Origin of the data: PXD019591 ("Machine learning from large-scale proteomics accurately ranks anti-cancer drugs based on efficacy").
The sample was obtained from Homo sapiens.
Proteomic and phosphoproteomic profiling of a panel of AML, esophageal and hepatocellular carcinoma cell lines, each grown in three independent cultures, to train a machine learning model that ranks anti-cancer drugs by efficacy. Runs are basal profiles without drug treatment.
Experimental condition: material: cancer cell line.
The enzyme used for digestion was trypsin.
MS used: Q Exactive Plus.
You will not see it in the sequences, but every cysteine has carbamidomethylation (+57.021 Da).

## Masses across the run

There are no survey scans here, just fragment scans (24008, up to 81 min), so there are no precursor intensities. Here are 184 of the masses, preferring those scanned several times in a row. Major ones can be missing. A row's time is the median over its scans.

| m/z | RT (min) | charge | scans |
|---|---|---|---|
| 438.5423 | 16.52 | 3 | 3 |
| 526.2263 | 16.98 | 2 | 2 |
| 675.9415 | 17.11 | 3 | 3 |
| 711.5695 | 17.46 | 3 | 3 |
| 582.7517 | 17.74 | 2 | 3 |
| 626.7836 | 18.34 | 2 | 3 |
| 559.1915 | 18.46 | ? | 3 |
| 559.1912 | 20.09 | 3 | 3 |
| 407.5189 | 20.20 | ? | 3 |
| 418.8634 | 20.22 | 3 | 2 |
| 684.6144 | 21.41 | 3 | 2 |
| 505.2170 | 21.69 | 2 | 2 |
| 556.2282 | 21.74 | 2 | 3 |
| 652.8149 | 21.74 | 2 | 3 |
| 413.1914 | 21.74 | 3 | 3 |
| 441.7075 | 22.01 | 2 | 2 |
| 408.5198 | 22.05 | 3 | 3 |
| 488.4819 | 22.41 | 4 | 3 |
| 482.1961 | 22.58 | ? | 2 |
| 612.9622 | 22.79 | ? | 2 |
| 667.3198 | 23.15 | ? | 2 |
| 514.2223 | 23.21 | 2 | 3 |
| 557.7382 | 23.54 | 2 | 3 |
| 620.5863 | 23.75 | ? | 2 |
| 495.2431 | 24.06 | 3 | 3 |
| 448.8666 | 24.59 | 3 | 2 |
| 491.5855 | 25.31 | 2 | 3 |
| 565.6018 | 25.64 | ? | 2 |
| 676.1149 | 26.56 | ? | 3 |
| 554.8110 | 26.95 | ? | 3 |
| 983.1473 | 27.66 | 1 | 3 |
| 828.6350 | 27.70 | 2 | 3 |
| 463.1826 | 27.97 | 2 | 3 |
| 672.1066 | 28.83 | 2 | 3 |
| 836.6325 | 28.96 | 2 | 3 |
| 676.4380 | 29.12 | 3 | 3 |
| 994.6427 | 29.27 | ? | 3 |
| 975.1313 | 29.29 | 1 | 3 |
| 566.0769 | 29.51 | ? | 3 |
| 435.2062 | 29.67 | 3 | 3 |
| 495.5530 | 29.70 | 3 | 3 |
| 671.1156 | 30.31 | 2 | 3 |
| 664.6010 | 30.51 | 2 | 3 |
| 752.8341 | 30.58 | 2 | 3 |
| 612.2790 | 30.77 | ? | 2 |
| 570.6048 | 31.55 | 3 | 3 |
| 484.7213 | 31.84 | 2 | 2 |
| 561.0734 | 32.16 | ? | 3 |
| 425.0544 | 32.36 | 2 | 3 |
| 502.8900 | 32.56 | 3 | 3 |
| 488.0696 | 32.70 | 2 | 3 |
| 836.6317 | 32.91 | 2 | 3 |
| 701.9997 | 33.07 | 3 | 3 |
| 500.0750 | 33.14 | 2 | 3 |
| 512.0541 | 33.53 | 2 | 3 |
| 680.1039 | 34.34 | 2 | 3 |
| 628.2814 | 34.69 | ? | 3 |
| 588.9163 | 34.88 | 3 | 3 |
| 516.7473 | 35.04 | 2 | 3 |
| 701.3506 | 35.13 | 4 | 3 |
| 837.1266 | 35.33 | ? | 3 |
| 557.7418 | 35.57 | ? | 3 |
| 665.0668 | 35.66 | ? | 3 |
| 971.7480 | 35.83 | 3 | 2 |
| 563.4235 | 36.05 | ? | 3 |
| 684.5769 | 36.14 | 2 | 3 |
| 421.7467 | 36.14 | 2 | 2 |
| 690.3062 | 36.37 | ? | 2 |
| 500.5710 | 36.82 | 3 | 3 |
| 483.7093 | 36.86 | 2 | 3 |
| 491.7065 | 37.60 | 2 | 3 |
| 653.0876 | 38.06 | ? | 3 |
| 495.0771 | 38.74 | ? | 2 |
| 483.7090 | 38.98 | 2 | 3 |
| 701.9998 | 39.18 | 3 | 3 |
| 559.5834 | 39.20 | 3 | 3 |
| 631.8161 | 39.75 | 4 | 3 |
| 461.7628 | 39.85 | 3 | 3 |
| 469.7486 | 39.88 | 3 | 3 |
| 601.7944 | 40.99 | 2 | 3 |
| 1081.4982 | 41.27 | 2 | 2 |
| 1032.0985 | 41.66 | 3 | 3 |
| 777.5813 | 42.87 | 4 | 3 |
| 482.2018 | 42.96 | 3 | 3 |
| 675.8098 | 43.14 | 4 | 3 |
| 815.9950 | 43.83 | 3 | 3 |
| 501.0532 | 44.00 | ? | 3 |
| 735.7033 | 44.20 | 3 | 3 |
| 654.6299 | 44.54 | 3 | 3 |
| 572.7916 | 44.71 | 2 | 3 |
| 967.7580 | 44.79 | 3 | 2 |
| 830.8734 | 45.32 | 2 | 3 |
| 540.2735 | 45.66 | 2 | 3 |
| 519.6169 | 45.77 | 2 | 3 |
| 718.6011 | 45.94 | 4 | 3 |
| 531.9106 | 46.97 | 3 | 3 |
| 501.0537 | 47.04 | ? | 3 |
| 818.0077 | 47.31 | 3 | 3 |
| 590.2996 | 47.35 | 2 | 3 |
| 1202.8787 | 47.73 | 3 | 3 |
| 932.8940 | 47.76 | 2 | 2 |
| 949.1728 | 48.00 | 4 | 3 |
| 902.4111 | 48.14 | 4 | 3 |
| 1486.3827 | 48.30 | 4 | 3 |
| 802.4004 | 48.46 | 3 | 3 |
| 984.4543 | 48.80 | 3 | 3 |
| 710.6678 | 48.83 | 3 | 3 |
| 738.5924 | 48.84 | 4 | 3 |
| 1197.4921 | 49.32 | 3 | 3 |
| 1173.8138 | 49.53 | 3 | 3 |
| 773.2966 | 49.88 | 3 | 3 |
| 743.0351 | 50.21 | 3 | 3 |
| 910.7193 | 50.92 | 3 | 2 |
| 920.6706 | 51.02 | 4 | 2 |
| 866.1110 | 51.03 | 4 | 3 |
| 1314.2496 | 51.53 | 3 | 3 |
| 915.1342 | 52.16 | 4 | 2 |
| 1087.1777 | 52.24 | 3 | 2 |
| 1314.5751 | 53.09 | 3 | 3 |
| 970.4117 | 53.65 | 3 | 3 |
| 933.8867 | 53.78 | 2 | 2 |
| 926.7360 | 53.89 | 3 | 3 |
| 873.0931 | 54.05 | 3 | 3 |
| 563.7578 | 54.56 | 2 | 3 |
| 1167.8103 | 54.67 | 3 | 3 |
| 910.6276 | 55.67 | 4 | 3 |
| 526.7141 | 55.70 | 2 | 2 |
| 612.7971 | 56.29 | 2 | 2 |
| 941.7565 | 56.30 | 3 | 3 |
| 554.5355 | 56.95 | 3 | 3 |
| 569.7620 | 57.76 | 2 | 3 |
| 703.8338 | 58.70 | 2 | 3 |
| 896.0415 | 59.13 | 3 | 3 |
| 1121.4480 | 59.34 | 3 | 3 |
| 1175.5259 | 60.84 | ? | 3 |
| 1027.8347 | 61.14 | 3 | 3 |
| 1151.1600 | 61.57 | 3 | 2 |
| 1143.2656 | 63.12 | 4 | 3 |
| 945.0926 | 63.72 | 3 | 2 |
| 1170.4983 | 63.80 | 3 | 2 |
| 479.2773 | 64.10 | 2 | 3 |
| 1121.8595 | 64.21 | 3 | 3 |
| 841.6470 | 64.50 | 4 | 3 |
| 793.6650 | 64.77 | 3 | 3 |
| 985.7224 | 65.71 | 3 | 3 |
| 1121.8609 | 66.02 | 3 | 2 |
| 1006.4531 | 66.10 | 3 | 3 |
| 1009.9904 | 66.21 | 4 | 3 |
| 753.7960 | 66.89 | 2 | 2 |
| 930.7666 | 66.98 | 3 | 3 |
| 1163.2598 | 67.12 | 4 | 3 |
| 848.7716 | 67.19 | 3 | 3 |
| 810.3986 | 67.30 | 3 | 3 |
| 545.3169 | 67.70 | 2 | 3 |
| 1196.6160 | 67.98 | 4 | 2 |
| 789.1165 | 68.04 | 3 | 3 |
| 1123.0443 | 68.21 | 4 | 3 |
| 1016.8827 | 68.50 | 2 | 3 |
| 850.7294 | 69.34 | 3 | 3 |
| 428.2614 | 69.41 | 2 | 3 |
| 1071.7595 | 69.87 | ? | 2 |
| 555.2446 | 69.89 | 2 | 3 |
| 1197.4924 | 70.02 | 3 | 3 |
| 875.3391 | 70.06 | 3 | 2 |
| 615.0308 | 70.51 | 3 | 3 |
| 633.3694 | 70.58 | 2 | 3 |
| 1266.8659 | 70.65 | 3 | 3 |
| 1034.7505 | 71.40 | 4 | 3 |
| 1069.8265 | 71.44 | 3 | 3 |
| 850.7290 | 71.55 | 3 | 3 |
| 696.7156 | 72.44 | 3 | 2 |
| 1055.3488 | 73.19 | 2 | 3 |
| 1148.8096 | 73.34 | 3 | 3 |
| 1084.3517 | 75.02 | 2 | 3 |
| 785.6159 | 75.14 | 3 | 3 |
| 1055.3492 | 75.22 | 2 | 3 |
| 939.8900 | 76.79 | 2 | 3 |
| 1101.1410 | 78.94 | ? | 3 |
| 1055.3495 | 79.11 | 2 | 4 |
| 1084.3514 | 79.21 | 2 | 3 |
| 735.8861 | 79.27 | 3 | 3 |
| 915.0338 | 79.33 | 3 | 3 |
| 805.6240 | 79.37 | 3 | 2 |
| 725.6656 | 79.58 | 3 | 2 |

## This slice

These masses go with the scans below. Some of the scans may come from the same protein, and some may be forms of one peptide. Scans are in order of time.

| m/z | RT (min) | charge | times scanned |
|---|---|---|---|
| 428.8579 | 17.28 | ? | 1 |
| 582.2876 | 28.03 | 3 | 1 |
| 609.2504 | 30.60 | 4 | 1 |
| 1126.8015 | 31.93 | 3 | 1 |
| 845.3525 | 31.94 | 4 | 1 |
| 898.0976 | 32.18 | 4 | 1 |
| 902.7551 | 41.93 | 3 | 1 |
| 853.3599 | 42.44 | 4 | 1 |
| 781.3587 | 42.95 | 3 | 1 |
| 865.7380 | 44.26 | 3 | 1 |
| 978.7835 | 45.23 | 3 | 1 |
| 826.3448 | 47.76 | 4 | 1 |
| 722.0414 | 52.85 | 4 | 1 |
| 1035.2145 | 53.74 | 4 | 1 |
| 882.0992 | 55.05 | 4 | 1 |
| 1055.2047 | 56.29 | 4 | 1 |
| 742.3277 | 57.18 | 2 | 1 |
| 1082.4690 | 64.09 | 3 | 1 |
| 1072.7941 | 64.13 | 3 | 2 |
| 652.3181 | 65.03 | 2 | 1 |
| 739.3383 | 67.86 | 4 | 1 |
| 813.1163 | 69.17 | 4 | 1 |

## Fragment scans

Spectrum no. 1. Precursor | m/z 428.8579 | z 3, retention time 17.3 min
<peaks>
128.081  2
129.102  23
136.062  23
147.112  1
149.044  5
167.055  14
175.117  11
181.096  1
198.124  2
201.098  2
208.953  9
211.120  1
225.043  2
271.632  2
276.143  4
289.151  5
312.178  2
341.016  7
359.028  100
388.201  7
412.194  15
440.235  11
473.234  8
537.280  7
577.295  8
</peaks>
Best candidate: ARS(+79.97)DPTHQHR
Confidence in the match: confident, 99%
Assigned peaks:
175.117	y(1)
211.120	b(2)-NH3
289.151	y(4)²⁺
312.178	y(2)
388.201	y(6)²⁺
412.194	b(4)-H3PO4
440.235	y(3)
577.295	y(4)

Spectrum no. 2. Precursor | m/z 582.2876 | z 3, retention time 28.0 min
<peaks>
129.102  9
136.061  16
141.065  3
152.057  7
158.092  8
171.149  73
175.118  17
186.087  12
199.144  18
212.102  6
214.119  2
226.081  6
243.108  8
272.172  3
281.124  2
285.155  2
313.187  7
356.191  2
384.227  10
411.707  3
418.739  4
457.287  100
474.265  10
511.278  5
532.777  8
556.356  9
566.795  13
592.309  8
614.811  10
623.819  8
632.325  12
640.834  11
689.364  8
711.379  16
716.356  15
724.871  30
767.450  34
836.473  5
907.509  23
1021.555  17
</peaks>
Best candidate: VVNANQNAS(+79.97)PNVPGKR
Confidence in the match: confident, 99%
Assigned peaks:
158.092	y(1)-NH3
171.149	a(2)
175.118	y(1)
186.087	int. NA
199.144	b(2)
212.102	int. PN
214.119	int. VN
243.108	int. NQ
285.155	int. VNA
313.187	b(3)
384.227	b(4)
418.739	y(8)-H3PO4²⁺
457.287	y(4)
511.278	y(10)-H3PO4²⁺
556.356	y(5)
632.325	y(12)-H3PO4²⁺
724.871	y(14)-H3PO4²⁺
767.450	y(7)
836.473	y(8)-H3PO4
907.509	y(9)-H3PO4
1021.555	y(10)-H3PO4

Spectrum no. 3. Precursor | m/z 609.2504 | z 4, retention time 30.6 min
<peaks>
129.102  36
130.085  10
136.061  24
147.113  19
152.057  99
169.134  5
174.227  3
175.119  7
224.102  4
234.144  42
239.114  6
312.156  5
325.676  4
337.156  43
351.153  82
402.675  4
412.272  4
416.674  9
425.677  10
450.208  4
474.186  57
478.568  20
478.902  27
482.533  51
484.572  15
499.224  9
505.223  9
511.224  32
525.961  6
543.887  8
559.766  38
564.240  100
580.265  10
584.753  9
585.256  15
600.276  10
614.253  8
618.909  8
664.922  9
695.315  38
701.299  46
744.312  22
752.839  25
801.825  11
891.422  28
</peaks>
Best candidate: REYDHMN(+0.98)GS(+79.97)RESPVDCSVSK
Confidence in the match: fairly confident, 90%
Assigned peaks:
129.102	y(1)-H2O
130.085	y(1)-NH3
147.113	y(1)
234.144	y(2)
312.156	int. PVD
351.153	b(5)²⁺
416.674	b(6)²⁺
474.186	b(7)²⁺
564.240	b(4)
584.753	parent-H3PO4⁴⁺
618.909	b(15)³⁺
701.299	b(5)
744.312	y(13)²⁺
752.839	y(14)-H3PO4²⁺
801.825	y(14)²⁺
891.422	y(8)

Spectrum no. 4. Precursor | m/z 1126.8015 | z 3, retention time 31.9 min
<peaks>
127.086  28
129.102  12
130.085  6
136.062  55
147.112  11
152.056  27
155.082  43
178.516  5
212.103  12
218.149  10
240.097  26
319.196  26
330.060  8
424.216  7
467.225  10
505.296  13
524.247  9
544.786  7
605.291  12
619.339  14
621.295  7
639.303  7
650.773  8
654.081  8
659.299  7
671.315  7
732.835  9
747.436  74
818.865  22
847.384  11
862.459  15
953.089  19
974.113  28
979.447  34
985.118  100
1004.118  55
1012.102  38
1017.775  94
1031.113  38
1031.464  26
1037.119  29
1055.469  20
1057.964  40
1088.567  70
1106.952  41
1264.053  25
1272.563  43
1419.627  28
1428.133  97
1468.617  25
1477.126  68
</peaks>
Best candidate: ATGPPSQNSNIGTGRGS(+79.97)EGDCS(+79.97)PEDKNSVTAK
Confidence in the match: doubtful, 30%
Lower-ranked matches: ATGPPSQNS(+79.97)NIGTGRGSEGDCS(+79.97)PEDKNSVTAK - doubtful, 20%; ATGPPSQNSNIGT(+79.97)GRGSEGDCS(+79.97)PEDKNSVTAK - doubtful, 15%; ATGPPS(+79.97)QNSNIGTGRGSEGDCS(+79.97)PEDKNSVTAK - doubtful, 5%
The peaks do not settle the modification site.
Assigned peaks (top candidate):
129.102	y(1)-H2O
130.085	y(1)-NH3
147.112	y(1)
155.082	b(2)-H2O
212.103	b(3)-H2O
218.149	y(2)
319.196	y(3)
424.216	b(5)
505.296	y(5)
524.247	int. PPSQN
544.786	y(10)²⁺
619.339	y(6)
621.295	b(7)-H2O
639.303	b(7)
747.436	y(7)
862.459	y(8)

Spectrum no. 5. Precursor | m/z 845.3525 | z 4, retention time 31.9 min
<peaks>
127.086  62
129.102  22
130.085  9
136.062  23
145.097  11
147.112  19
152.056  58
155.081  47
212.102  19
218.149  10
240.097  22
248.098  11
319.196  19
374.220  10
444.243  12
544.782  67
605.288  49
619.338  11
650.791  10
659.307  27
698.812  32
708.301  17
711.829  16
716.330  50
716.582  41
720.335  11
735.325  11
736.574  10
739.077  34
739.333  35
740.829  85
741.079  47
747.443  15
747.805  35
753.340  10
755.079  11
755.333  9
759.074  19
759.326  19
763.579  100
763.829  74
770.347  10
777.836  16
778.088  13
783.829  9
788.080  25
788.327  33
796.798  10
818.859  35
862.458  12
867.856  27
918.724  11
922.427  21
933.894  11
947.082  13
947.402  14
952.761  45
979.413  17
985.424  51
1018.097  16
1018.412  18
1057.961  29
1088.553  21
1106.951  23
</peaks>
Best candidate: AT(+79.97)GPPSQNSNIGTGRGSEGDCS(+79.97)PEDKNSVTAK
Confidence in the match: doubtful, 20%
Lower-ranked matches: ATGPPSQNSNIGTGRGS(+79.97)EGDCS(+79.97)PEDKNSVTAK - doubtful, 15%; ATGPPSQNS(+79.97)NIGTGRGSEGDCS(+79.97)PEDKNSVTAK - doubtful, 15%; ATGPPS(+79.97)QNSNIGTGRGSEGDCS(+79.97)PEDKNSVTAK - doubtful, 10%
The peaks do not settle the modification site.
Assigned peaks (top candidate):
129.102	y(1)-H2O
130.085	y(1)-NH3
147.112	y(1)
155.081	b(2)-H3PO4
212.102	b(3)-H3PO4
218.149	y(2)
319.196	y(3)
374.220	y(7)²⁺
544.782	y(10)²⁺
619.338	y(6)
659.307	y(12)-H3PO4²⁺
708.301	y(12)²⁺
862.458	y(8)
1088.553	y(10)

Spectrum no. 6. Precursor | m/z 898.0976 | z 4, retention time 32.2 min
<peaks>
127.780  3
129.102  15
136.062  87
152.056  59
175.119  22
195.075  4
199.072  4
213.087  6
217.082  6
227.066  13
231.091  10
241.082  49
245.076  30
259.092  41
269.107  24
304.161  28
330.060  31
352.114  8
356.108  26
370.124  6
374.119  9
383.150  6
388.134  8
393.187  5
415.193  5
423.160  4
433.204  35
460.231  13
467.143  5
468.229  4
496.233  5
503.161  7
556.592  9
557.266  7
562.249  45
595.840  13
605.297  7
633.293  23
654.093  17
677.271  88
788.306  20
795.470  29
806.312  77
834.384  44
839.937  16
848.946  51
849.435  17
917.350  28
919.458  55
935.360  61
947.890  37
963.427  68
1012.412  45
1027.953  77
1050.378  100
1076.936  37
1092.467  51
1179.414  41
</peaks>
Best candidate: MHNLHGTKPPPS(+79.97)EGSDEEEEEEDEEDEEER
Confidence in the match: tentative, 50%
Lower-ranked matches: MHNLHGTKPPPSEGS(+79.97)DEEEEEEDEEDEEER - tentative, 45%
The peaks do not settle the modification site.
Assigned peaks (top candidate):
175.119	y(1)
217.082	int. DE-CO
227.066	int. DE-H2O
241.082	int. EE-H2O
245.076	int. DE
259.092	int. EE
269.107	b(2)
304.161	y(2)
356.108	int. DEE-H2O
370.124	int. EEE-H2O
374.119	int. DEE
383.150	b(3)
388.134	int. EEE
415.193	y(3)-H2O
433.204	y(3)
460.231	b(8)²⁺
496.233	b(4)
503.161	int. DEEE
562.249	y(4)
605.297	a(5)
633.293	b(5)
677.271	y(5)
788.306	y(6)-H2O
806.312	y(6)
834.384	b(16)-H3PO4²⁺
917.350	y(7)-H2O
919.458	b(8)
935.360	y(7)
947.890	b(17)²⁺
963.427	b(18)-H3PO4²⁺
1012.412	b(18)²⁺
1027.953	b(19)-H3PO4²⁺
1050.378	y(8)
1076.936	b(19)²⁺
1092.467	b(20)-H3PO4²⁺
1179.414	y(9)

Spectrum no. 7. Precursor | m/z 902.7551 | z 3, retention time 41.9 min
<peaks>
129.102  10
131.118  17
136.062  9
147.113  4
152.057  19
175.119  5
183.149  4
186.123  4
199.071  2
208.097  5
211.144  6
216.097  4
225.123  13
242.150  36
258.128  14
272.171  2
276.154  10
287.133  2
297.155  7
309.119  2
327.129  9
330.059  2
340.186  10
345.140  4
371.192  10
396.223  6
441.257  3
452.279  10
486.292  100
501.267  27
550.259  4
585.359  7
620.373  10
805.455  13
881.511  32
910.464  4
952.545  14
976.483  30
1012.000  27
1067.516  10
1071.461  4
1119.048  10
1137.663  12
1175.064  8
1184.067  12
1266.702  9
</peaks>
Best candidate: LQESQAGS(+79.97)DTDVEEGKAPQAVPLEK
Confidence in the match: leaning, 70%
Lower-ranked matches: LQESQAGSDT(+79.97)DVEEGKAPQAVPLEK - doubtful, 25%
The peaks do not settle the modification site.
Assigned peaks (top candidate):
129.102	y(1)-H2O
147.113	y(1)
183.149	int. PL-CO
186.123	int. GK
211.144	int. PL
216.097	int. SQ
225.123	b(2)-NH3
242.150	b(2)
276.154	y(2)
287.133	int. SQA
297.155	int. APQ
327.129	int. QES-H2O
340.186	int. PLE
345.140	int. QES
371.192	b(3)
396.223	int. PQAV
441.257	y(8)²⁺
486.292	y(4)
585.359	y(5)
881.511	y(8)
952.545	y(9)
976.483	y(19)-H3PO4²⁺
1012.000	y(20)-H3PO4²⁺
1137.663	y(11)
1184.067	y(23)-H3PO4²⁺
1266.702	y(12)

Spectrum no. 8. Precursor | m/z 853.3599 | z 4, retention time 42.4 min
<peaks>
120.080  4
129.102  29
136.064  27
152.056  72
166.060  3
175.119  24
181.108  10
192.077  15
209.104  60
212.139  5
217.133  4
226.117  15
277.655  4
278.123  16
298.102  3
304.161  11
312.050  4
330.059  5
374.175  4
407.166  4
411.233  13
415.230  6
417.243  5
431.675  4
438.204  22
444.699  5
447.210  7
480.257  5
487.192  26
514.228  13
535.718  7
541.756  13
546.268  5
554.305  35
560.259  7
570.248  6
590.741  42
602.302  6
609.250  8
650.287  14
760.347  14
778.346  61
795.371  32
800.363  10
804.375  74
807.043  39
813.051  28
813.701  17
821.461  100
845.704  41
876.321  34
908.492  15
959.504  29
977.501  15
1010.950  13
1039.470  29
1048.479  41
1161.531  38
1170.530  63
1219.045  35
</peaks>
Best candidate: AHS(+79.97)EKDQPPFGDSDDSVEADKS(+79.97)SPGIHLER
Confidence in the match: leaning, 65%
Lower-ranked matches: AHS(+79.97)EKDQPPFGDSDDSVEADKSS(+79.97)PGIHLER - doubtful, 10%; AHS(+79.97)EKDQPPFGDSDDS(+79.97)VEADKSSPGIHLER - doubtful, 10%; AHS(+79.97)EKDQPPFGDS(+79.97)DDSVEADKSSPGIHLER - doubtful, 10%
The peaks do not settle the modification site.
Assigned peaks (top candidate):
120.080	immonium F
175.119	y(1)
181.108	a(2)
209.104	b(2)
226.117	int. QP
277.655	y(4)²⁺
278.123	b(3)-H3PO4
304.161	y(2)
407.166	b(4)-H3PO4
411.233	y(7)²⁺
417.243	y(3)
438.204	b(8)-H3PO4²⁺
487.192	b(8)²⁺
514.228	int. PPFGD
535.718	b(9)²⁺
554.305	y(4)
560.259	b(10)-H3PO4²⁺
602.302	y(10)²⁺
609.250	b(10)²⁺
650.287	b(6)-H3PO4
778.346	b(7)-H3PO4
821.461	y(7)
845.704	y(23)³⁺
876.321	b(7)
908.492	y(8)
1048.479	y(20)-H3PO4²⁺
1170.530	y(22)-H3PO4²⁺

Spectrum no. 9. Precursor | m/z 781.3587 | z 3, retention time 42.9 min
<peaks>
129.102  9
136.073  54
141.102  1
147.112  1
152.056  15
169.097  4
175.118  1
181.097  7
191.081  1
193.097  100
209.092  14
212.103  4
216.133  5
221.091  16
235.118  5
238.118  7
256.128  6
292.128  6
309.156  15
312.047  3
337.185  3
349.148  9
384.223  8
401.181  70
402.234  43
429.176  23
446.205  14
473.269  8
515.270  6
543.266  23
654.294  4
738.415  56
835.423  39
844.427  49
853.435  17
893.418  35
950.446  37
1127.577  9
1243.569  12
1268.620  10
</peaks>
Best candidate: (-17.03)-QPGYQPPNPHPGPSS(+79.97)PPAAPASK
Confidence in the match: leaning, 75%
Lower-ranked matches: (-17.03)-QPGYQPPNPHPGPS(+79.97)SPPAAPASK - doubtful, 15%
The peaks do not settle the modification site.
Assigned peaks (top candidate):
129.102	y(1)-H2O
136.073	immonium Y
141.102	int. PA-CO
147.112	y(1)
169.097	int. PA
181.097	a(2)
191.081	b(2)-H2O
193.097	int. GY-CO
209.092	b(2)
212.103	int. PN
216.133	y(2)-H2O
221.091	int. GY
235.118	int. PH
238.118	a(3)
256.128	int. PAS
292.128	int. YQ
309.156	int. PPN
337.185	int. PPAA
349.148	int. GYQ
384.223	y(4)-H2O
401.181	a(4)
402.234	y(4)
429.176	b(4)
446.205	int. PGYQ
473.269	y(5)
543.266	int. PPNPH
738.415	y(8)
844.427	y(18)-H3PO4²⁺
893.418	y(18)²⁺
1243.569	y(13)

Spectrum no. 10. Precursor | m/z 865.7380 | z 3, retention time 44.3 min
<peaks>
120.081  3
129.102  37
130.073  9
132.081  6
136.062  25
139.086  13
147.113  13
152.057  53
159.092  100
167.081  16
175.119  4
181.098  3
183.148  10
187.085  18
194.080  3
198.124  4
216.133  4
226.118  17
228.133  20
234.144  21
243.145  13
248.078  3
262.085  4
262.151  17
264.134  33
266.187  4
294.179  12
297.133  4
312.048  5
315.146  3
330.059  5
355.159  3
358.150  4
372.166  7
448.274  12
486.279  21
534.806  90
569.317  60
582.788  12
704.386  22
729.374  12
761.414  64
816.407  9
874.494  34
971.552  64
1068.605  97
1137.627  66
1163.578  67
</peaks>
Best candidate: GAWGNNM(+15.99)NSGLNKS(+79.97)PPLGGAQTISK
Confidence in the match: leaning, 80%
Lower-ranked matches: GAWGNNM(+15.99)NS(+79.97)GLNKSPPLGGAQTISK - doubtful, 10%
The peaks do not settle the modification site.
Assigned peaks (top candidate):
129.102	y(1)-H2O
147.113	y(1)
159.092	immonium W
216.133	y(2)-H2O
228.133	int. LN
234.144	y(2)
243.145	int. NK
262.085	int. NM(+15.99)
297.133	b(3)-H2O
315.146	b(3)
358.150	int. WGN
372.166	b(4)
448.274	y(4)
486.279	y(10)²⁺
534.806	y(11)²⁺
569.317	y(12)-H3PO4²⁺
704.386	y(7)
761.414	y(8)
874.494	y(9)
971.552	y(10)
1068.605	y(11)
1137.627	y(12)-H3PO4

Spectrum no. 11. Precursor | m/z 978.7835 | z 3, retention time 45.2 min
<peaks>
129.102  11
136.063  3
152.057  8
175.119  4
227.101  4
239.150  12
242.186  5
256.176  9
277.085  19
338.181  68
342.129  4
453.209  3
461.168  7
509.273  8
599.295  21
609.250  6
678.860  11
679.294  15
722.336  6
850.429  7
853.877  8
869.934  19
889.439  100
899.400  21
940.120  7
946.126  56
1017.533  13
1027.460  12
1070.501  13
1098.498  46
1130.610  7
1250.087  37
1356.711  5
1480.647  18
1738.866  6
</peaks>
Best candidate: VRPMDGQDQAPSES(+79.97)PELKPLPEDYR
Confidence in the match: leaning, 75%
Lower-ranked matches: VRPMDGQDQAPS(+79.97)ESPELKPLPEDYR - doubtful, 25%
The peaks do not settle the modification site.
Assigned peaks (top candidate):
175.119	y(1)
227.101	int. PE
239.150	b(2)-NH3
242.186	int. LK
256.176	b(2)
338.181	y(2)
342.129	int. PED
453.209	y(3)
509.273	y(8)²⁺
599.295	b(5)
678.860	y(11)²⁺
853.877	b(16)-H3PO4²⁺
869.934	y(15)-H3PO4²⁺
889.439	y(7)
899.400	b(8)
946.126	parent-H3PO4³⁺
1017.533	y(8)
1027.460	b(9)
1070.501	a(10)
1098.498	b(10)
1130.610	y(9)
1250.087	b(23)-H3PO4²⁺
1356.711	y(11)
1480.647	b(14)-H3PO4
1738.866	y(15)-H3PO4

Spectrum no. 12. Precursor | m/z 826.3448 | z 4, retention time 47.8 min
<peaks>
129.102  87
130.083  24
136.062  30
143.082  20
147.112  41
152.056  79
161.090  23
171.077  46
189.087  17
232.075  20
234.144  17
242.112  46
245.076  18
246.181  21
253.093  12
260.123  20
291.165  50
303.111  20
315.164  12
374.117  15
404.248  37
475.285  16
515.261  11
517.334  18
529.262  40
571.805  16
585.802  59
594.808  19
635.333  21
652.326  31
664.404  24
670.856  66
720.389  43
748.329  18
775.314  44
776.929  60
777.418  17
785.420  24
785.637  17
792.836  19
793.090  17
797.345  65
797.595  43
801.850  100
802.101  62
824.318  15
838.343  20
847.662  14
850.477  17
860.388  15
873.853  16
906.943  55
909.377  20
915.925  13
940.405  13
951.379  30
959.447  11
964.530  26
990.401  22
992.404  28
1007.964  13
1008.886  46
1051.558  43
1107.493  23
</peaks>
Best candidate: KADEESDSQMS(+79.97)PSHSSTDDHSNWFIIGSK
Confidence in the match: fairly confident, 95%
Assigned peaks:
129.102	y(1)-H2O
147.112	y(1)
234.144	y(2)
291.165	y(3)
315.164	b(3)
374.117	int. DEE
404.248	y(4)
517.334	y(5)
585.802	y(10)-H2O²⁺
594.808	y(10)²⁺
652.326	y(11)²⁺
664.404	y(6)
775.314	b(7)
801.850	parent-H3PO4⁴⁺
802.101	parent-H3PO4⁴⁺ iso1
850.477	y(7)
915.925	y(16)²⁺
951.379	b(18)-H3PO4²⁺
959.447	y(17)²⁺
964.530	y(8)
990.401	b(9)
1007.964	y(18)²⁺
1008.886	b(19)-H3PO4²⁺
1051.558	y(9)

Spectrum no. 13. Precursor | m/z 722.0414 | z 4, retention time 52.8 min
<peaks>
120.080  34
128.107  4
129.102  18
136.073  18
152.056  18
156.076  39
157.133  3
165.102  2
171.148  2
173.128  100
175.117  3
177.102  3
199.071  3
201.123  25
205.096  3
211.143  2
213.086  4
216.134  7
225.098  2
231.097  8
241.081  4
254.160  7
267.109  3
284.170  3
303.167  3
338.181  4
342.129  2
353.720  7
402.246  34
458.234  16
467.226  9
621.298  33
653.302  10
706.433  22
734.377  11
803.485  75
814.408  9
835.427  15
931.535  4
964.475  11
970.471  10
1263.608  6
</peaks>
Best candidate: SLLSHEFQDET(+79.97)DT(+79.97)EEETLYSSKH
Confidence in the match: leaning, 70%
Lower-ranked matches: SLLS(+79.97)HEFQDETDT(+79.97)EEETLYSSKH - doubtful, 15%
The peaks do not settle the modification site.
Assigned peaks (top candidate):
120.080	immonium F
136.073	immonium Y
156.076	y(1)
173.128	a(2)
177.102	y(3)-H2O²⁺
201.123	b(2)
213.086	int. ET-H2O
216.134	int. SK
225.098	int. SH
231.097	int. ET
267.109	int. HE
284.170	y(2)
303.167	int. SSK
338.181	int. LSH
458.234	y(4)
467.226	int. LSHE
621.298	y(5)
653.302	y(11)-H3PO4²⁺
734.377	y(6)
814.408	b(7)
835.427	y(7)
964.475	y(8)

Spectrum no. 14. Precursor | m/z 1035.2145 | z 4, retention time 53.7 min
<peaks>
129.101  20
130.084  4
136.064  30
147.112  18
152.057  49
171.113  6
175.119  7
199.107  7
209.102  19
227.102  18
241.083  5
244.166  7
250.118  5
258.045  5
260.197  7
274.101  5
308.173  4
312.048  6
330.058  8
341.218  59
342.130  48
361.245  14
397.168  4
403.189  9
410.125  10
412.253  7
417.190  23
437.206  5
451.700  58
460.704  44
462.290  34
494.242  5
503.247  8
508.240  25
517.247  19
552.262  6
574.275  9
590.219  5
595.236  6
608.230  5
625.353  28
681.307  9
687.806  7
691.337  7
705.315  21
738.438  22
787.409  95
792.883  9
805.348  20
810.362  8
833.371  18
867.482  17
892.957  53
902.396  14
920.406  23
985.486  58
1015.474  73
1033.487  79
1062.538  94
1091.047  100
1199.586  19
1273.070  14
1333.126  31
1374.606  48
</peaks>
Best candidate: AHVEHMQSLPEDPLETS(+79.97)KEEEELNDSSEELYTTIK
Confidence in the match: tentative, 55%
Lower-ranked matches: AHVEHMQSLPEDPLET(+79.97)SKEEEELNDSSEELYTTIK - doubtful, 35%
The peaks do not settle the modification site.
Assigned peaks (top candidate):
129.101	y(1)-H2O
130.084	y(1)-NH3
147.112	y(1)
199.107	int. PE-CO
209.102	b(2)
227.102	int. PE
260.197	y(2)
308.173	b(3)
342.130	int. PED
361.245	y(3)
397.168	int. HMQ
417.190	b(7)²⁺
437.206	b(4)
451.700	b(8)-H2O²⁺
460.704	b(8)²⁺
462.290	y(4)
508.240	b(9)-H2O²⁺
517.247	b(9)²⁺
552.262	int. PEDPL
574.275	b(5)
608.230	int. PLETS(+79.97)
625.353	y(5)
681.307	int. PEDPLE
687.806	b(12)²⁺
691.337	y(12)-H2O²⁺
705.315	b(6)
738.438	y(6)
792.883	b(14)²⁺
833.371	b(7)
867.482	y(7)
902.396	b(8)-H2O
920.406	b(8)
1015.474	b(9)-H2O
1033.487	b(9)
1374.606	b(12)

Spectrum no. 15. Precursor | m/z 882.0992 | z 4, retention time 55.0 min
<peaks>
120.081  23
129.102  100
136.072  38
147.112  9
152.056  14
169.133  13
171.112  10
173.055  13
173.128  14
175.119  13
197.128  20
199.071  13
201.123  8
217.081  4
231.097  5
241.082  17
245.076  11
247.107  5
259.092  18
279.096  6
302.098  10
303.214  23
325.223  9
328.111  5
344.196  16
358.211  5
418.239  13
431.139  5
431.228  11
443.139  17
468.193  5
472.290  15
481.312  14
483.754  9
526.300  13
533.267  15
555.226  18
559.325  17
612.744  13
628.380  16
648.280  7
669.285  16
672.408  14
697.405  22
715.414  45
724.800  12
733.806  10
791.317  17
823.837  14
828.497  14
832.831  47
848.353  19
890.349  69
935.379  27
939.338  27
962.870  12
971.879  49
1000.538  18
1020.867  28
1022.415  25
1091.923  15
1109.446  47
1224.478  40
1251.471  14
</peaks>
Best candidate: GVKPVFSIGDEEEYDT(+79.97)DEIDSSSMS(+79.97)DDDRK
Confidence in the match: leaning, 80%
Lower-ranked matches: GVKPVFSIGDEEEY(+79.97)DTDEIDSSSMS(+79.97)DDDRK - doubtful, 10%; GVKPVFSIGDEEEYDT(+79.97)DEIDSSS(+79.97)MSDDDRK - doubtful, 10%
The peaks do not settle the modification site.
Assigned peaks (top candidate):
120.081	immonium F
129.102	a(2)
147.112	y(1)
169.133	int. PV-CO
171.112	int. IG
173.055	int. GD
173.128	int. SI-CO
197.128	int. PV
201.123	int. SI
217.081	int. DE-CO
231.097	int. EE-CO
241.082	int. EE-H2O
245.076	int. DE
259.092	int. EE
279.096	int. YD
302.098	int. GDE
303.214	y(2)
325.223	int. VKP
344.196	int. PVF
358.211	b(7)²⁺
418.239	y(3)
431.139	int. GDEE
431.228	int. PVFS
468.193	y(8)-H3PO4²⁺
472.290	int. KPVF
481.312	b(5)
533.267	y(4)
555.226	y(10)-H3PO4²⁺
612.744	y(11)-H3PO4²⁺
628.380	b(6)
669.285	y(12)-H3PO4²⁺
697.405	b(7)-H2O
715.414	b(7)
733.806	y(13)-H3PO4²⁺
791.317	y(14)-H3PO4²⁺
828.497	b(8)
848.353	y(7)-H3PO4
935.379	y(8)-H3PO4
939.338	y(16)-H3PO4²⁺
1000.538	b(10)
1020.867	y(17)-H3PO4²⁺
1022.415	y(9)-H3PO4
1109.446	y(10)-H3PO4
1224.478	y(11)-H3PO4

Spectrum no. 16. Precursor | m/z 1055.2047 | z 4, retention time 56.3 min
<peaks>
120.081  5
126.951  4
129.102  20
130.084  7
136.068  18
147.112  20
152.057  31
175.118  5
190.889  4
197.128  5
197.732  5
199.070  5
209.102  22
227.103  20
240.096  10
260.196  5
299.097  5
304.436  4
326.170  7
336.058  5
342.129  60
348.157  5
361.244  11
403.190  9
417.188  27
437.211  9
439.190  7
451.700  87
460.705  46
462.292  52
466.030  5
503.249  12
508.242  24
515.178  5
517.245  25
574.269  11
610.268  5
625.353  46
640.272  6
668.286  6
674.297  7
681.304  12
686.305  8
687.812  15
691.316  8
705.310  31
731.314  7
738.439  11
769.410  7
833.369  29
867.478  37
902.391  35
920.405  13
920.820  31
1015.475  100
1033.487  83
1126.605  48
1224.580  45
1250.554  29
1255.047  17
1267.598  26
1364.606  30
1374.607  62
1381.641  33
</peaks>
Best candidate: AHVEHMQSLPEDPLETS(+79.97)KEEEELNDS(+79.97)SEELYTTIK
Confidence in the match: doubtful, 35%
Lower-ranked matches: AHVEHMQSLPEDPLETS(+79.97)KEEEELNDSS(+79.97)EELYTTIK - doubtful, 25%; AHVEHMQSLPEDPLET(+79.97)SKEEEELNDS(+79.97)SEELYTTIK - doubtful, 20%; AHVEHMQSLPEDPLET(+79.97)SKEEEELNDSS(+79.97)EELYTTIK - doubtful, 15%
The peaks do not settle the modification site.
Assigned peaks (top candidate):
129.102	y(1)-H2O
130.084	y(1)-NH3
147.112	y(1)
209.102	b(2)
227.103	int. PE
260.196	y(2)
326.170	int. DPL
342.129	int. PED
361.244	y(3)
417.188	b(7)²⁺
437.211	b(4)
451.700	b(8)-H2O²⁺
460.705	b(8)²⁺
462.292	y(4)
508.242	b(9)-H2O²⁺
517.245	b(9)²⁺
574.269	b(5)
625.353	y(5)
674.297	y(11)-H2O²⁺
681.304	int. PEDPLE
687.812	b(12)²⁺
691.316	y(12)-H3PO4²⁺
705.310	b(6)
731.314	y(12)-H2O²⁺
738.439	y(6)
833.369	b(7)
867.478	y(7)
902.391	b(8)-H2O
920.405	b(8)
1015.475	b(9)-H2O
1033.487	b(9)
1250.554	y(10)
1267.598	y(11)-H3PO4
1374.607	b(12)
1381.641	y(12)-H3PO4

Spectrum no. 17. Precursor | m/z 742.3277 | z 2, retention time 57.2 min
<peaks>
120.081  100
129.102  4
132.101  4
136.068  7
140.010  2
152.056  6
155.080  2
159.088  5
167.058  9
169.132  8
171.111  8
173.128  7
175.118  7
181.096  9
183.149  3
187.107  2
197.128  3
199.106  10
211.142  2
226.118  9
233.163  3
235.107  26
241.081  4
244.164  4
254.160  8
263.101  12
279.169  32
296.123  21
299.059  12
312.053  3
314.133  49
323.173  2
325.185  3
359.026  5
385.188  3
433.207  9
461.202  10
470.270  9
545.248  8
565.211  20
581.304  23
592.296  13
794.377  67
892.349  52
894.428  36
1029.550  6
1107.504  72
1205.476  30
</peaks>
Best candidate: SGS(+79.97)PRPTEPTDFL
Confidence in the match: tentative, 45%
Lower-ranked matches: S(+79.97)GSPRPTEPTDFL - doubtful, 20%
The peaks do not settle the modification site.
Assigned peaks (top candidate):
120.081	immonium F
132.101	y(1)
171.111	int. PT-CO
181.096	int. PT-H2O
199.106	int. PT
235.107	int. DF-CO
254.160	int. PR
263.101	int. DF
279.169	y(2)
296.123	int. PTD-H2O
312.053	b(3)
314.133	int. PTD
461.202	int. PTDF
565.211	b(5)
581.304	int. PRPTE
592.296	y(5)
794.377	b(8)-H3PO4
892.349	b(8)
1107.504	b(11)-H3PO4
1205.476	b(11)

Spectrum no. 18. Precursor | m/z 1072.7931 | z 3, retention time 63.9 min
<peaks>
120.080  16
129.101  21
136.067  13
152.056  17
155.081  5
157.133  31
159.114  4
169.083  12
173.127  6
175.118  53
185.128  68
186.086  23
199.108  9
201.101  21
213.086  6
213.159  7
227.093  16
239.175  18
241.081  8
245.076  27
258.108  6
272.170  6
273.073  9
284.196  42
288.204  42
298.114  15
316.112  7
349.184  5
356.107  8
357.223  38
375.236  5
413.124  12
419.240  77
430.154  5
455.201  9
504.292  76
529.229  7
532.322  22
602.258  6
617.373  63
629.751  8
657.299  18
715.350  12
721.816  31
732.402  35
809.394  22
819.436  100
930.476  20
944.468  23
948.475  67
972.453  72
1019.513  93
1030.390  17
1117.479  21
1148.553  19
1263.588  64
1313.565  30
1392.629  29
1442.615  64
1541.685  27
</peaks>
Best candidate: ALVLDCHYPEDEVGQEDEAESDIFS(+79.97)IR
Confidence in the match: confident, 99%
Assigned peaks:
120.080	immonium F
157.133	a(2)
175.118	y(1)
185.128	b(2)
186.086	int. GQ
213.159	int. LV
245.076	int. ED
258.108	int. QE
284.196	b(3)
288.204	y(2)
316.112	int. DEA
357.223	y(3)-H3PO4
413.124	int. DCH
430.154	int. GQED
455.201	y(3)
504.292	y(4)-H3PO4
602.258	y(4)
617.373	y(5)-H3PO4
657.299	b(11)²⁺
715.350	y(5)
721.816	b(12)²⁺
732.402	y(6)-H3PO4
809.394	b(7)
819.436	y(7)-H3PO4
948.475	y(8)-H3PO4
972.453	b(8)
1019.513	y(9)-H3PO4
1117.479	y(9)
1148.553	y(10)-H3PO4
1263.588	y(11)-H3PO4
1313.565	b(11)
1392.629	y(12)-H3PO4
1442.615	b(12)
1541.685	b(13)

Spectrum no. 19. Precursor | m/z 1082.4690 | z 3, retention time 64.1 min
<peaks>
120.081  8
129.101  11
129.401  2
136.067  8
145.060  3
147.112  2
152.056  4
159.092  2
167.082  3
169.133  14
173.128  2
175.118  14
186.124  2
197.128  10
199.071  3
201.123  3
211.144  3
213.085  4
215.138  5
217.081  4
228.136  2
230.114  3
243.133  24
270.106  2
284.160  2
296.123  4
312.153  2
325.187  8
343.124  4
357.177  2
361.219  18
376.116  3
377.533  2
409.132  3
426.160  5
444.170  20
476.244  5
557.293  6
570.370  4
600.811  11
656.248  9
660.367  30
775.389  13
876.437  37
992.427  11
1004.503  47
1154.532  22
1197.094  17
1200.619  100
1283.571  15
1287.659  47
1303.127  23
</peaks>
Best candidate: SGSET(+79.97)PDGPLS(+79.97)PGKMEDISPVQTDALDSVR
Confidence in the match: tentative, 50%
Lower-ranked matches: SGS(+79.97)ETPDGPLS(+79.97)PGKMEDISPVQTDALDSVR - doubtful, 25%; S(+79.97)GSETPDGPLS(+79.97)PGKMEDISPVQTDALDSVR - doubtful, 5%
The peaks do not settle the modification site.
Assigned peaks (top candidate):
145.060	b(2)
169.133	int. PV-CO
173.128	int. IS-CO
175.118	y(1)
186.124	int. GK
197.128	int. PV
199.071	int. SE-H2O
201.123	int. IS
211.144	int. PL
213.085	int. PD
217.081	int. SE
228.136	int. VQ
230.114	y(4)-NH3²⁺
270.106	int. PDG
284.160	int. SPV
325.187	int. PVQ
343.124	b(4)-H2O
361.219	y(3)
376.116	int. MED
444.170	b(5)-H3PO4
476.244	y(4)
600.811	y(11)²⁺
656.248	b(7)-H3PO4
660.367	y(6)
775.389	y(7)
876.437	y(8)
1004.503	y(9)
1200.619	y(11)
1287.659	y(12)

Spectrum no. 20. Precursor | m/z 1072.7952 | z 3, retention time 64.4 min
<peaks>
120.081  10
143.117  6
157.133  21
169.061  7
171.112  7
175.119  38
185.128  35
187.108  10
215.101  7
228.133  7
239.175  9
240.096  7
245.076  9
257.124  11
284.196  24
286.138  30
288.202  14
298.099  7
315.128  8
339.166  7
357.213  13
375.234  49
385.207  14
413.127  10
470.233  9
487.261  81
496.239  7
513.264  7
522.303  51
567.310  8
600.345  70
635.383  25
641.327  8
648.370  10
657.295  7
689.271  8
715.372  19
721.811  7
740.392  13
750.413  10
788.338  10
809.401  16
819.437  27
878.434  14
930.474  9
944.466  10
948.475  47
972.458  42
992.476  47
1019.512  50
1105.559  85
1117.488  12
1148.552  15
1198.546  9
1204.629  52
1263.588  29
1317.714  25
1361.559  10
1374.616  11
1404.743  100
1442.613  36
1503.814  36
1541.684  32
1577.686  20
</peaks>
Same precursor as scan 18. A modification may sit on another residue here, which would move the fragments between the two sites. Shared peaks include scan 18's b(8), b(11)²⁺, b(12), b(12)²⁺, b(13), y(1), y(2) and y(9).
Best candidate: ALVLDCHYPEDEVGQEDEAES(+79.97)DIFSIR
Confidence in the match: confident, 99%
Assigned peaks:
120.081	immonium F
157.133	a(2)
175.119	y(1)
185.128	b(2)
245.076	int. ED
284.196	b(3)
286.138	int. EVG
288.202	y(2)
315.128	int. GQE
375.234	y(3)
522.303	y(4)
635.383	y(5)
657.295	b(11)²⁺
721.811	b(12)²⁺
750.413	y(6)
809.401	b(7)
819.437	y(7)-H3PO4
944.466	a(8)
948.475	y(8)-H3PO4
972.458	b(8)
1019.512	y(9)-H3PO4
1117.488	y(9)
1148.552	y(10)-H3PO4
1198.546	b(10)
1263.588	y(11)-H3PO4
1361.559	y(11)
1442.613	b(12)
1541.684	b(13)

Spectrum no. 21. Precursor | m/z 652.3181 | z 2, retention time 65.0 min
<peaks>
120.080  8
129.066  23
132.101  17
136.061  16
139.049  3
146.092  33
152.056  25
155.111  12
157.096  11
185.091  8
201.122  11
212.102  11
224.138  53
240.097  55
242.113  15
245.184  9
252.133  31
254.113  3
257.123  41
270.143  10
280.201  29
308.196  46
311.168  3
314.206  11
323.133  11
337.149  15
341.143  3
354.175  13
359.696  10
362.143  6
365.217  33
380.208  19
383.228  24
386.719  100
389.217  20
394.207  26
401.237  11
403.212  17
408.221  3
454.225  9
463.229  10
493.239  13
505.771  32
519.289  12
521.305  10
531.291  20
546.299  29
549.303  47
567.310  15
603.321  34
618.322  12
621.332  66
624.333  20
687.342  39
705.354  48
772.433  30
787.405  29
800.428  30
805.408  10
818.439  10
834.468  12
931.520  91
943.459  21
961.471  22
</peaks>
Best candidate: QQPPLGPSSS(+79.97)LL
Confidence in the match: tentative, 60%
Lower-ranked matches: QQPPLGPSS(+79.97)SLL - doubtful, 35%
The peaks do not settle the modification site.
Assigned peaks (top candidate):
132.101	y(1)
240.097	b(2)-NH3
242.113	int. GPS
245.184	y(2)
257.123	b(2)
308.196	int. PPL
314.206	y(3)-H3PO4
337.149	b(3)-NH3
354.175	b(3)
365.217	int. PPLG
401.237	y(4)-H3PO4
546.299	b(5)-H2O
549.303	int. PPLGPS
603.321	parent-H3PO4²⁺
621.332	b(6)
787.405	b(8)-H2O
961.471	b(10)-H3PO4

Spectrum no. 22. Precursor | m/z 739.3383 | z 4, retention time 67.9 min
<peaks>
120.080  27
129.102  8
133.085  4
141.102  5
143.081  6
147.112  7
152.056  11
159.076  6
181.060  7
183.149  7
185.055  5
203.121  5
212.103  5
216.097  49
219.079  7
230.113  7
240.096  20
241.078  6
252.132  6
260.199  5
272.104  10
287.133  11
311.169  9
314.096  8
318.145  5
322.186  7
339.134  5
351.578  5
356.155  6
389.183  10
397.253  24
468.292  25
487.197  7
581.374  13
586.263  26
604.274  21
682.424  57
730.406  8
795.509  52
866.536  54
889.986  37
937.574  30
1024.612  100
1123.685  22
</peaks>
Best candidate: SQASMVINS(+79.97)DTDDEEEVSAALTLAHLK
Confidence in the match: tentative, 60%
Lower-ranked matches: SQASMVINSDT(+79.97)DDEEEVSAALTLAHLK - doubtful, 30%; SQAS(+79.97)MVINSDTDDEEEVSAALTLAHLK - doubtful, 5%
The peaks do not settle the modification site.
Assigned peaks (top candidate):
129.102	y(1)-H2O
143.081	int. AA
147.112	y(1)
159.076	int. AS
212.103	int. SAA-H2O
216.097	b(2)
219.079	int. SM
230.113	int. SAA
260.199	y(2)
287.133	b(3)
318.145	int. SMV
322.186	int. LAH
356.155	b(4)-H2O
389.183	int. ASMV
397.253	y(3)
468.292	y(4)
487.197	b(5)-H2O
581.374	y(5)
586.263	b(6)-H2O
604.274	b(6)
682.424	y(6)
795.509	y(7)
866.536	y(8)
937.574	y(9)
1024.612	y(10)
1123.685	y(11)

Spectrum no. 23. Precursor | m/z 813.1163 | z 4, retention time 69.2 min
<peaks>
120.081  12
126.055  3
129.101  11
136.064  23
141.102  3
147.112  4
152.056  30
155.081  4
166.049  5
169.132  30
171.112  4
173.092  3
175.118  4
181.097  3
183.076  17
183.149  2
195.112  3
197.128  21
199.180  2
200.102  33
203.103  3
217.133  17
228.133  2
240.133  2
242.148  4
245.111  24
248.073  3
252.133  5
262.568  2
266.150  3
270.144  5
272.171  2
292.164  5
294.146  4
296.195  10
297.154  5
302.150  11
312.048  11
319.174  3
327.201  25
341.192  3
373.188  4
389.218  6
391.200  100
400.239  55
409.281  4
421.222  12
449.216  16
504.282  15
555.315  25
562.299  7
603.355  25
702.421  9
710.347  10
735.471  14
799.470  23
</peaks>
Best candidate: AQPFGFIDS(+79.97)DTDAEEERIPAT(+79.97)PVVIPM(+15.99)K
Confidence in the match: tentative, 40%
Lower-ranked matches: AQPFGFIDS(+79.97)DT(+79.97)DAEEERIPATPVVIPM(+15.99)K - doubtful, 25%; AQPFGFIDSDT(+79.97)DAEEERIPAT(+79.97)PVVIPM(+15.99)K - doubtful, 25%
The peaks do not settle the modification site.
Assigned peaks (top candidate):
120.081	immonium F
129.101	y(1)-H2O
147.112	y(1)
169.132	int. PV-CO
183.076	b(2)-NH3
197.128	int. PV
200.102	b(2)
294.146	y(2)
296.195	int. PVV
297.154	b(3)
302.150	int. PFG
327.201	y(3)-CH4SO
373.188	y(3)-H2O
391.200	y(3)
400.239	y(7)²⁺
409.281	int. PVVI
449.216	int. PFGF
504.282	y(4)
562.299	int. PFGFI
603.355	y(5)
702.421	y(6)
735.471	y(7)-CH4SO
799.470	y(7)

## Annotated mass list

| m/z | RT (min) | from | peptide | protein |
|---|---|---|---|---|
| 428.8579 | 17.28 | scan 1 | ARS(+79.97)DPTHQHR | DYRK1A |
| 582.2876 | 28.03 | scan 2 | VVNANQNAS(+79.97)PNVPGKR | MGA |
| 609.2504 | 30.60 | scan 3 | REYDHMN(+0.98)GS(+79.97)RESPVDCSVSK | FLI1 |
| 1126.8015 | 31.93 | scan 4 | ATGPPSQNSNIGTGRGS(+79.97)EGDCS(+79.97)PEDKNSVTAK (only a guess) | GPATCH8, if the peptide is right |
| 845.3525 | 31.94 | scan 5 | AT(+79.97)GPPSQNSNIGTGRGSEGDCS(+79.97)PEDKNSVTAK (only a guess) | GPATCH8, if the peptide is right |
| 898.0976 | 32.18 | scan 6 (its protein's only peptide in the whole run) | MHNLHGTKPPPS(+79.97)EGSDEEEEEEDEEDEEER (site uncertain) | GRWD1 (rests on one peptide) |
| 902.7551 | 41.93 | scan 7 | LQESQAGS(+79.97)DTDVEEGKAPQAVPLEK (site uncertain) | MDC1 |
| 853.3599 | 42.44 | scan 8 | AHS(+79.97)EKDQPPFGDSDDSVEADKS(+79.97)SPGIHLER (site uncertain) | MDC1 |
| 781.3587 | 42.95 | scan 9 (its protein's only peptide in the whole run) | (-17.03)-QPGYQPPNPHPGPSS(+79.97)PPAAPASK (site uncertain) | RPP25 (rests on one peptide) |
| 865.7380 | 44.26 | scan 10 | GAWGNNM(+15.99)NSGLNKS(+79.97)PPLGGAQTISK (site uncertain) | FLI1 |
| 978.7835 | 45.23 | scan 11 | VRPMDGQDQAPSES(+79.97)PELKPLPEDYR (site uncertain) | AFF1 |
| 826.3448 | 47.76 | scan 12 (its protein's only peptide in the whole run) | KADEESDSQMS(+79.97)PSHSSTDDHSNWFIIGSK | SUPT20H (rests on one peptide) |
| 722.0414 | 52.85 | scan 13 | SLLSHEFQDET(+79.97)DT(+79.97)EEETLYSSKH (site uncertain) | CPD |
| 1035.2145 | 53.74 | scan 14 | AHVEHMQSLPEDPLETS(+79.97)KEEEELNDSSEELYTTIK (site uncertain) | PRDM2 |
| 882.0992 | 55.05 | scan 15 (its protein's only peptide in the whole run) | GVKPVFSIGDEEEYDT(+79.97)DEIDSSSMS(+79.97)DDDRK (site uncertain) | TBC1D23 (rests on one peptide) |
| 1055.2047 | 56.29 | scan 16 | AHVEHMQSLPEDPLETS(+79.97)KEEEELNDS(+79.97)SEELYTTIK (site uncertain) | PRDM2 |
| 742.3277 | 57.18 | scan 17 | SGS(+79.97)PRPTEPTDFL (only a guess) | CEP131, if the peptide is right |
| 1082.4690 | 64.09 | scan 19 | SGSET(+79.97)PDGPLS(+79.97)PGKMEDISPVQTDALDSVR (only a guess) | MGA, if the peptide is right |
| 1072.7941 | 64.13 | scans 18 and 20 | ALVLDCHYPEDEVGQEDEAESDIFS(+79.97)IR | C1QBP |
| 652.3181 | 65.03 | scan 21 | QQPPLGPSSS(+79.97)LL (site uncertain) | TBC1D10B |
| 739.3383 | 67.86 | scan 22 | SQASMVINS(+79.97)DTDDEEEVSAALTLAHLK (site uncertain) | MDC1 |
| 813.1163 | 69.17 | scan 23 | AQPFGFIDS(+79.97)DTDAEEERIPAT(+79.97)PVVIPM(+15.99)K (site uncertain) | MDC1 |

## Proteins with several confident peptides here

- Scans 3 and 10: 2 peptides of Friend leukemia integration 1 transcription factor (FLI1, Q01543). These scans cover residues 68-87 and 228-252 of its 452 residues.
- Scans 7, 8, 22 and 23: 4 peptides of Mediator of DNA damage checkpoint protein 1 (MDC1, Q14676). These scans cover residues 321-348, 369-420 and 483-512 of its 2089 residues.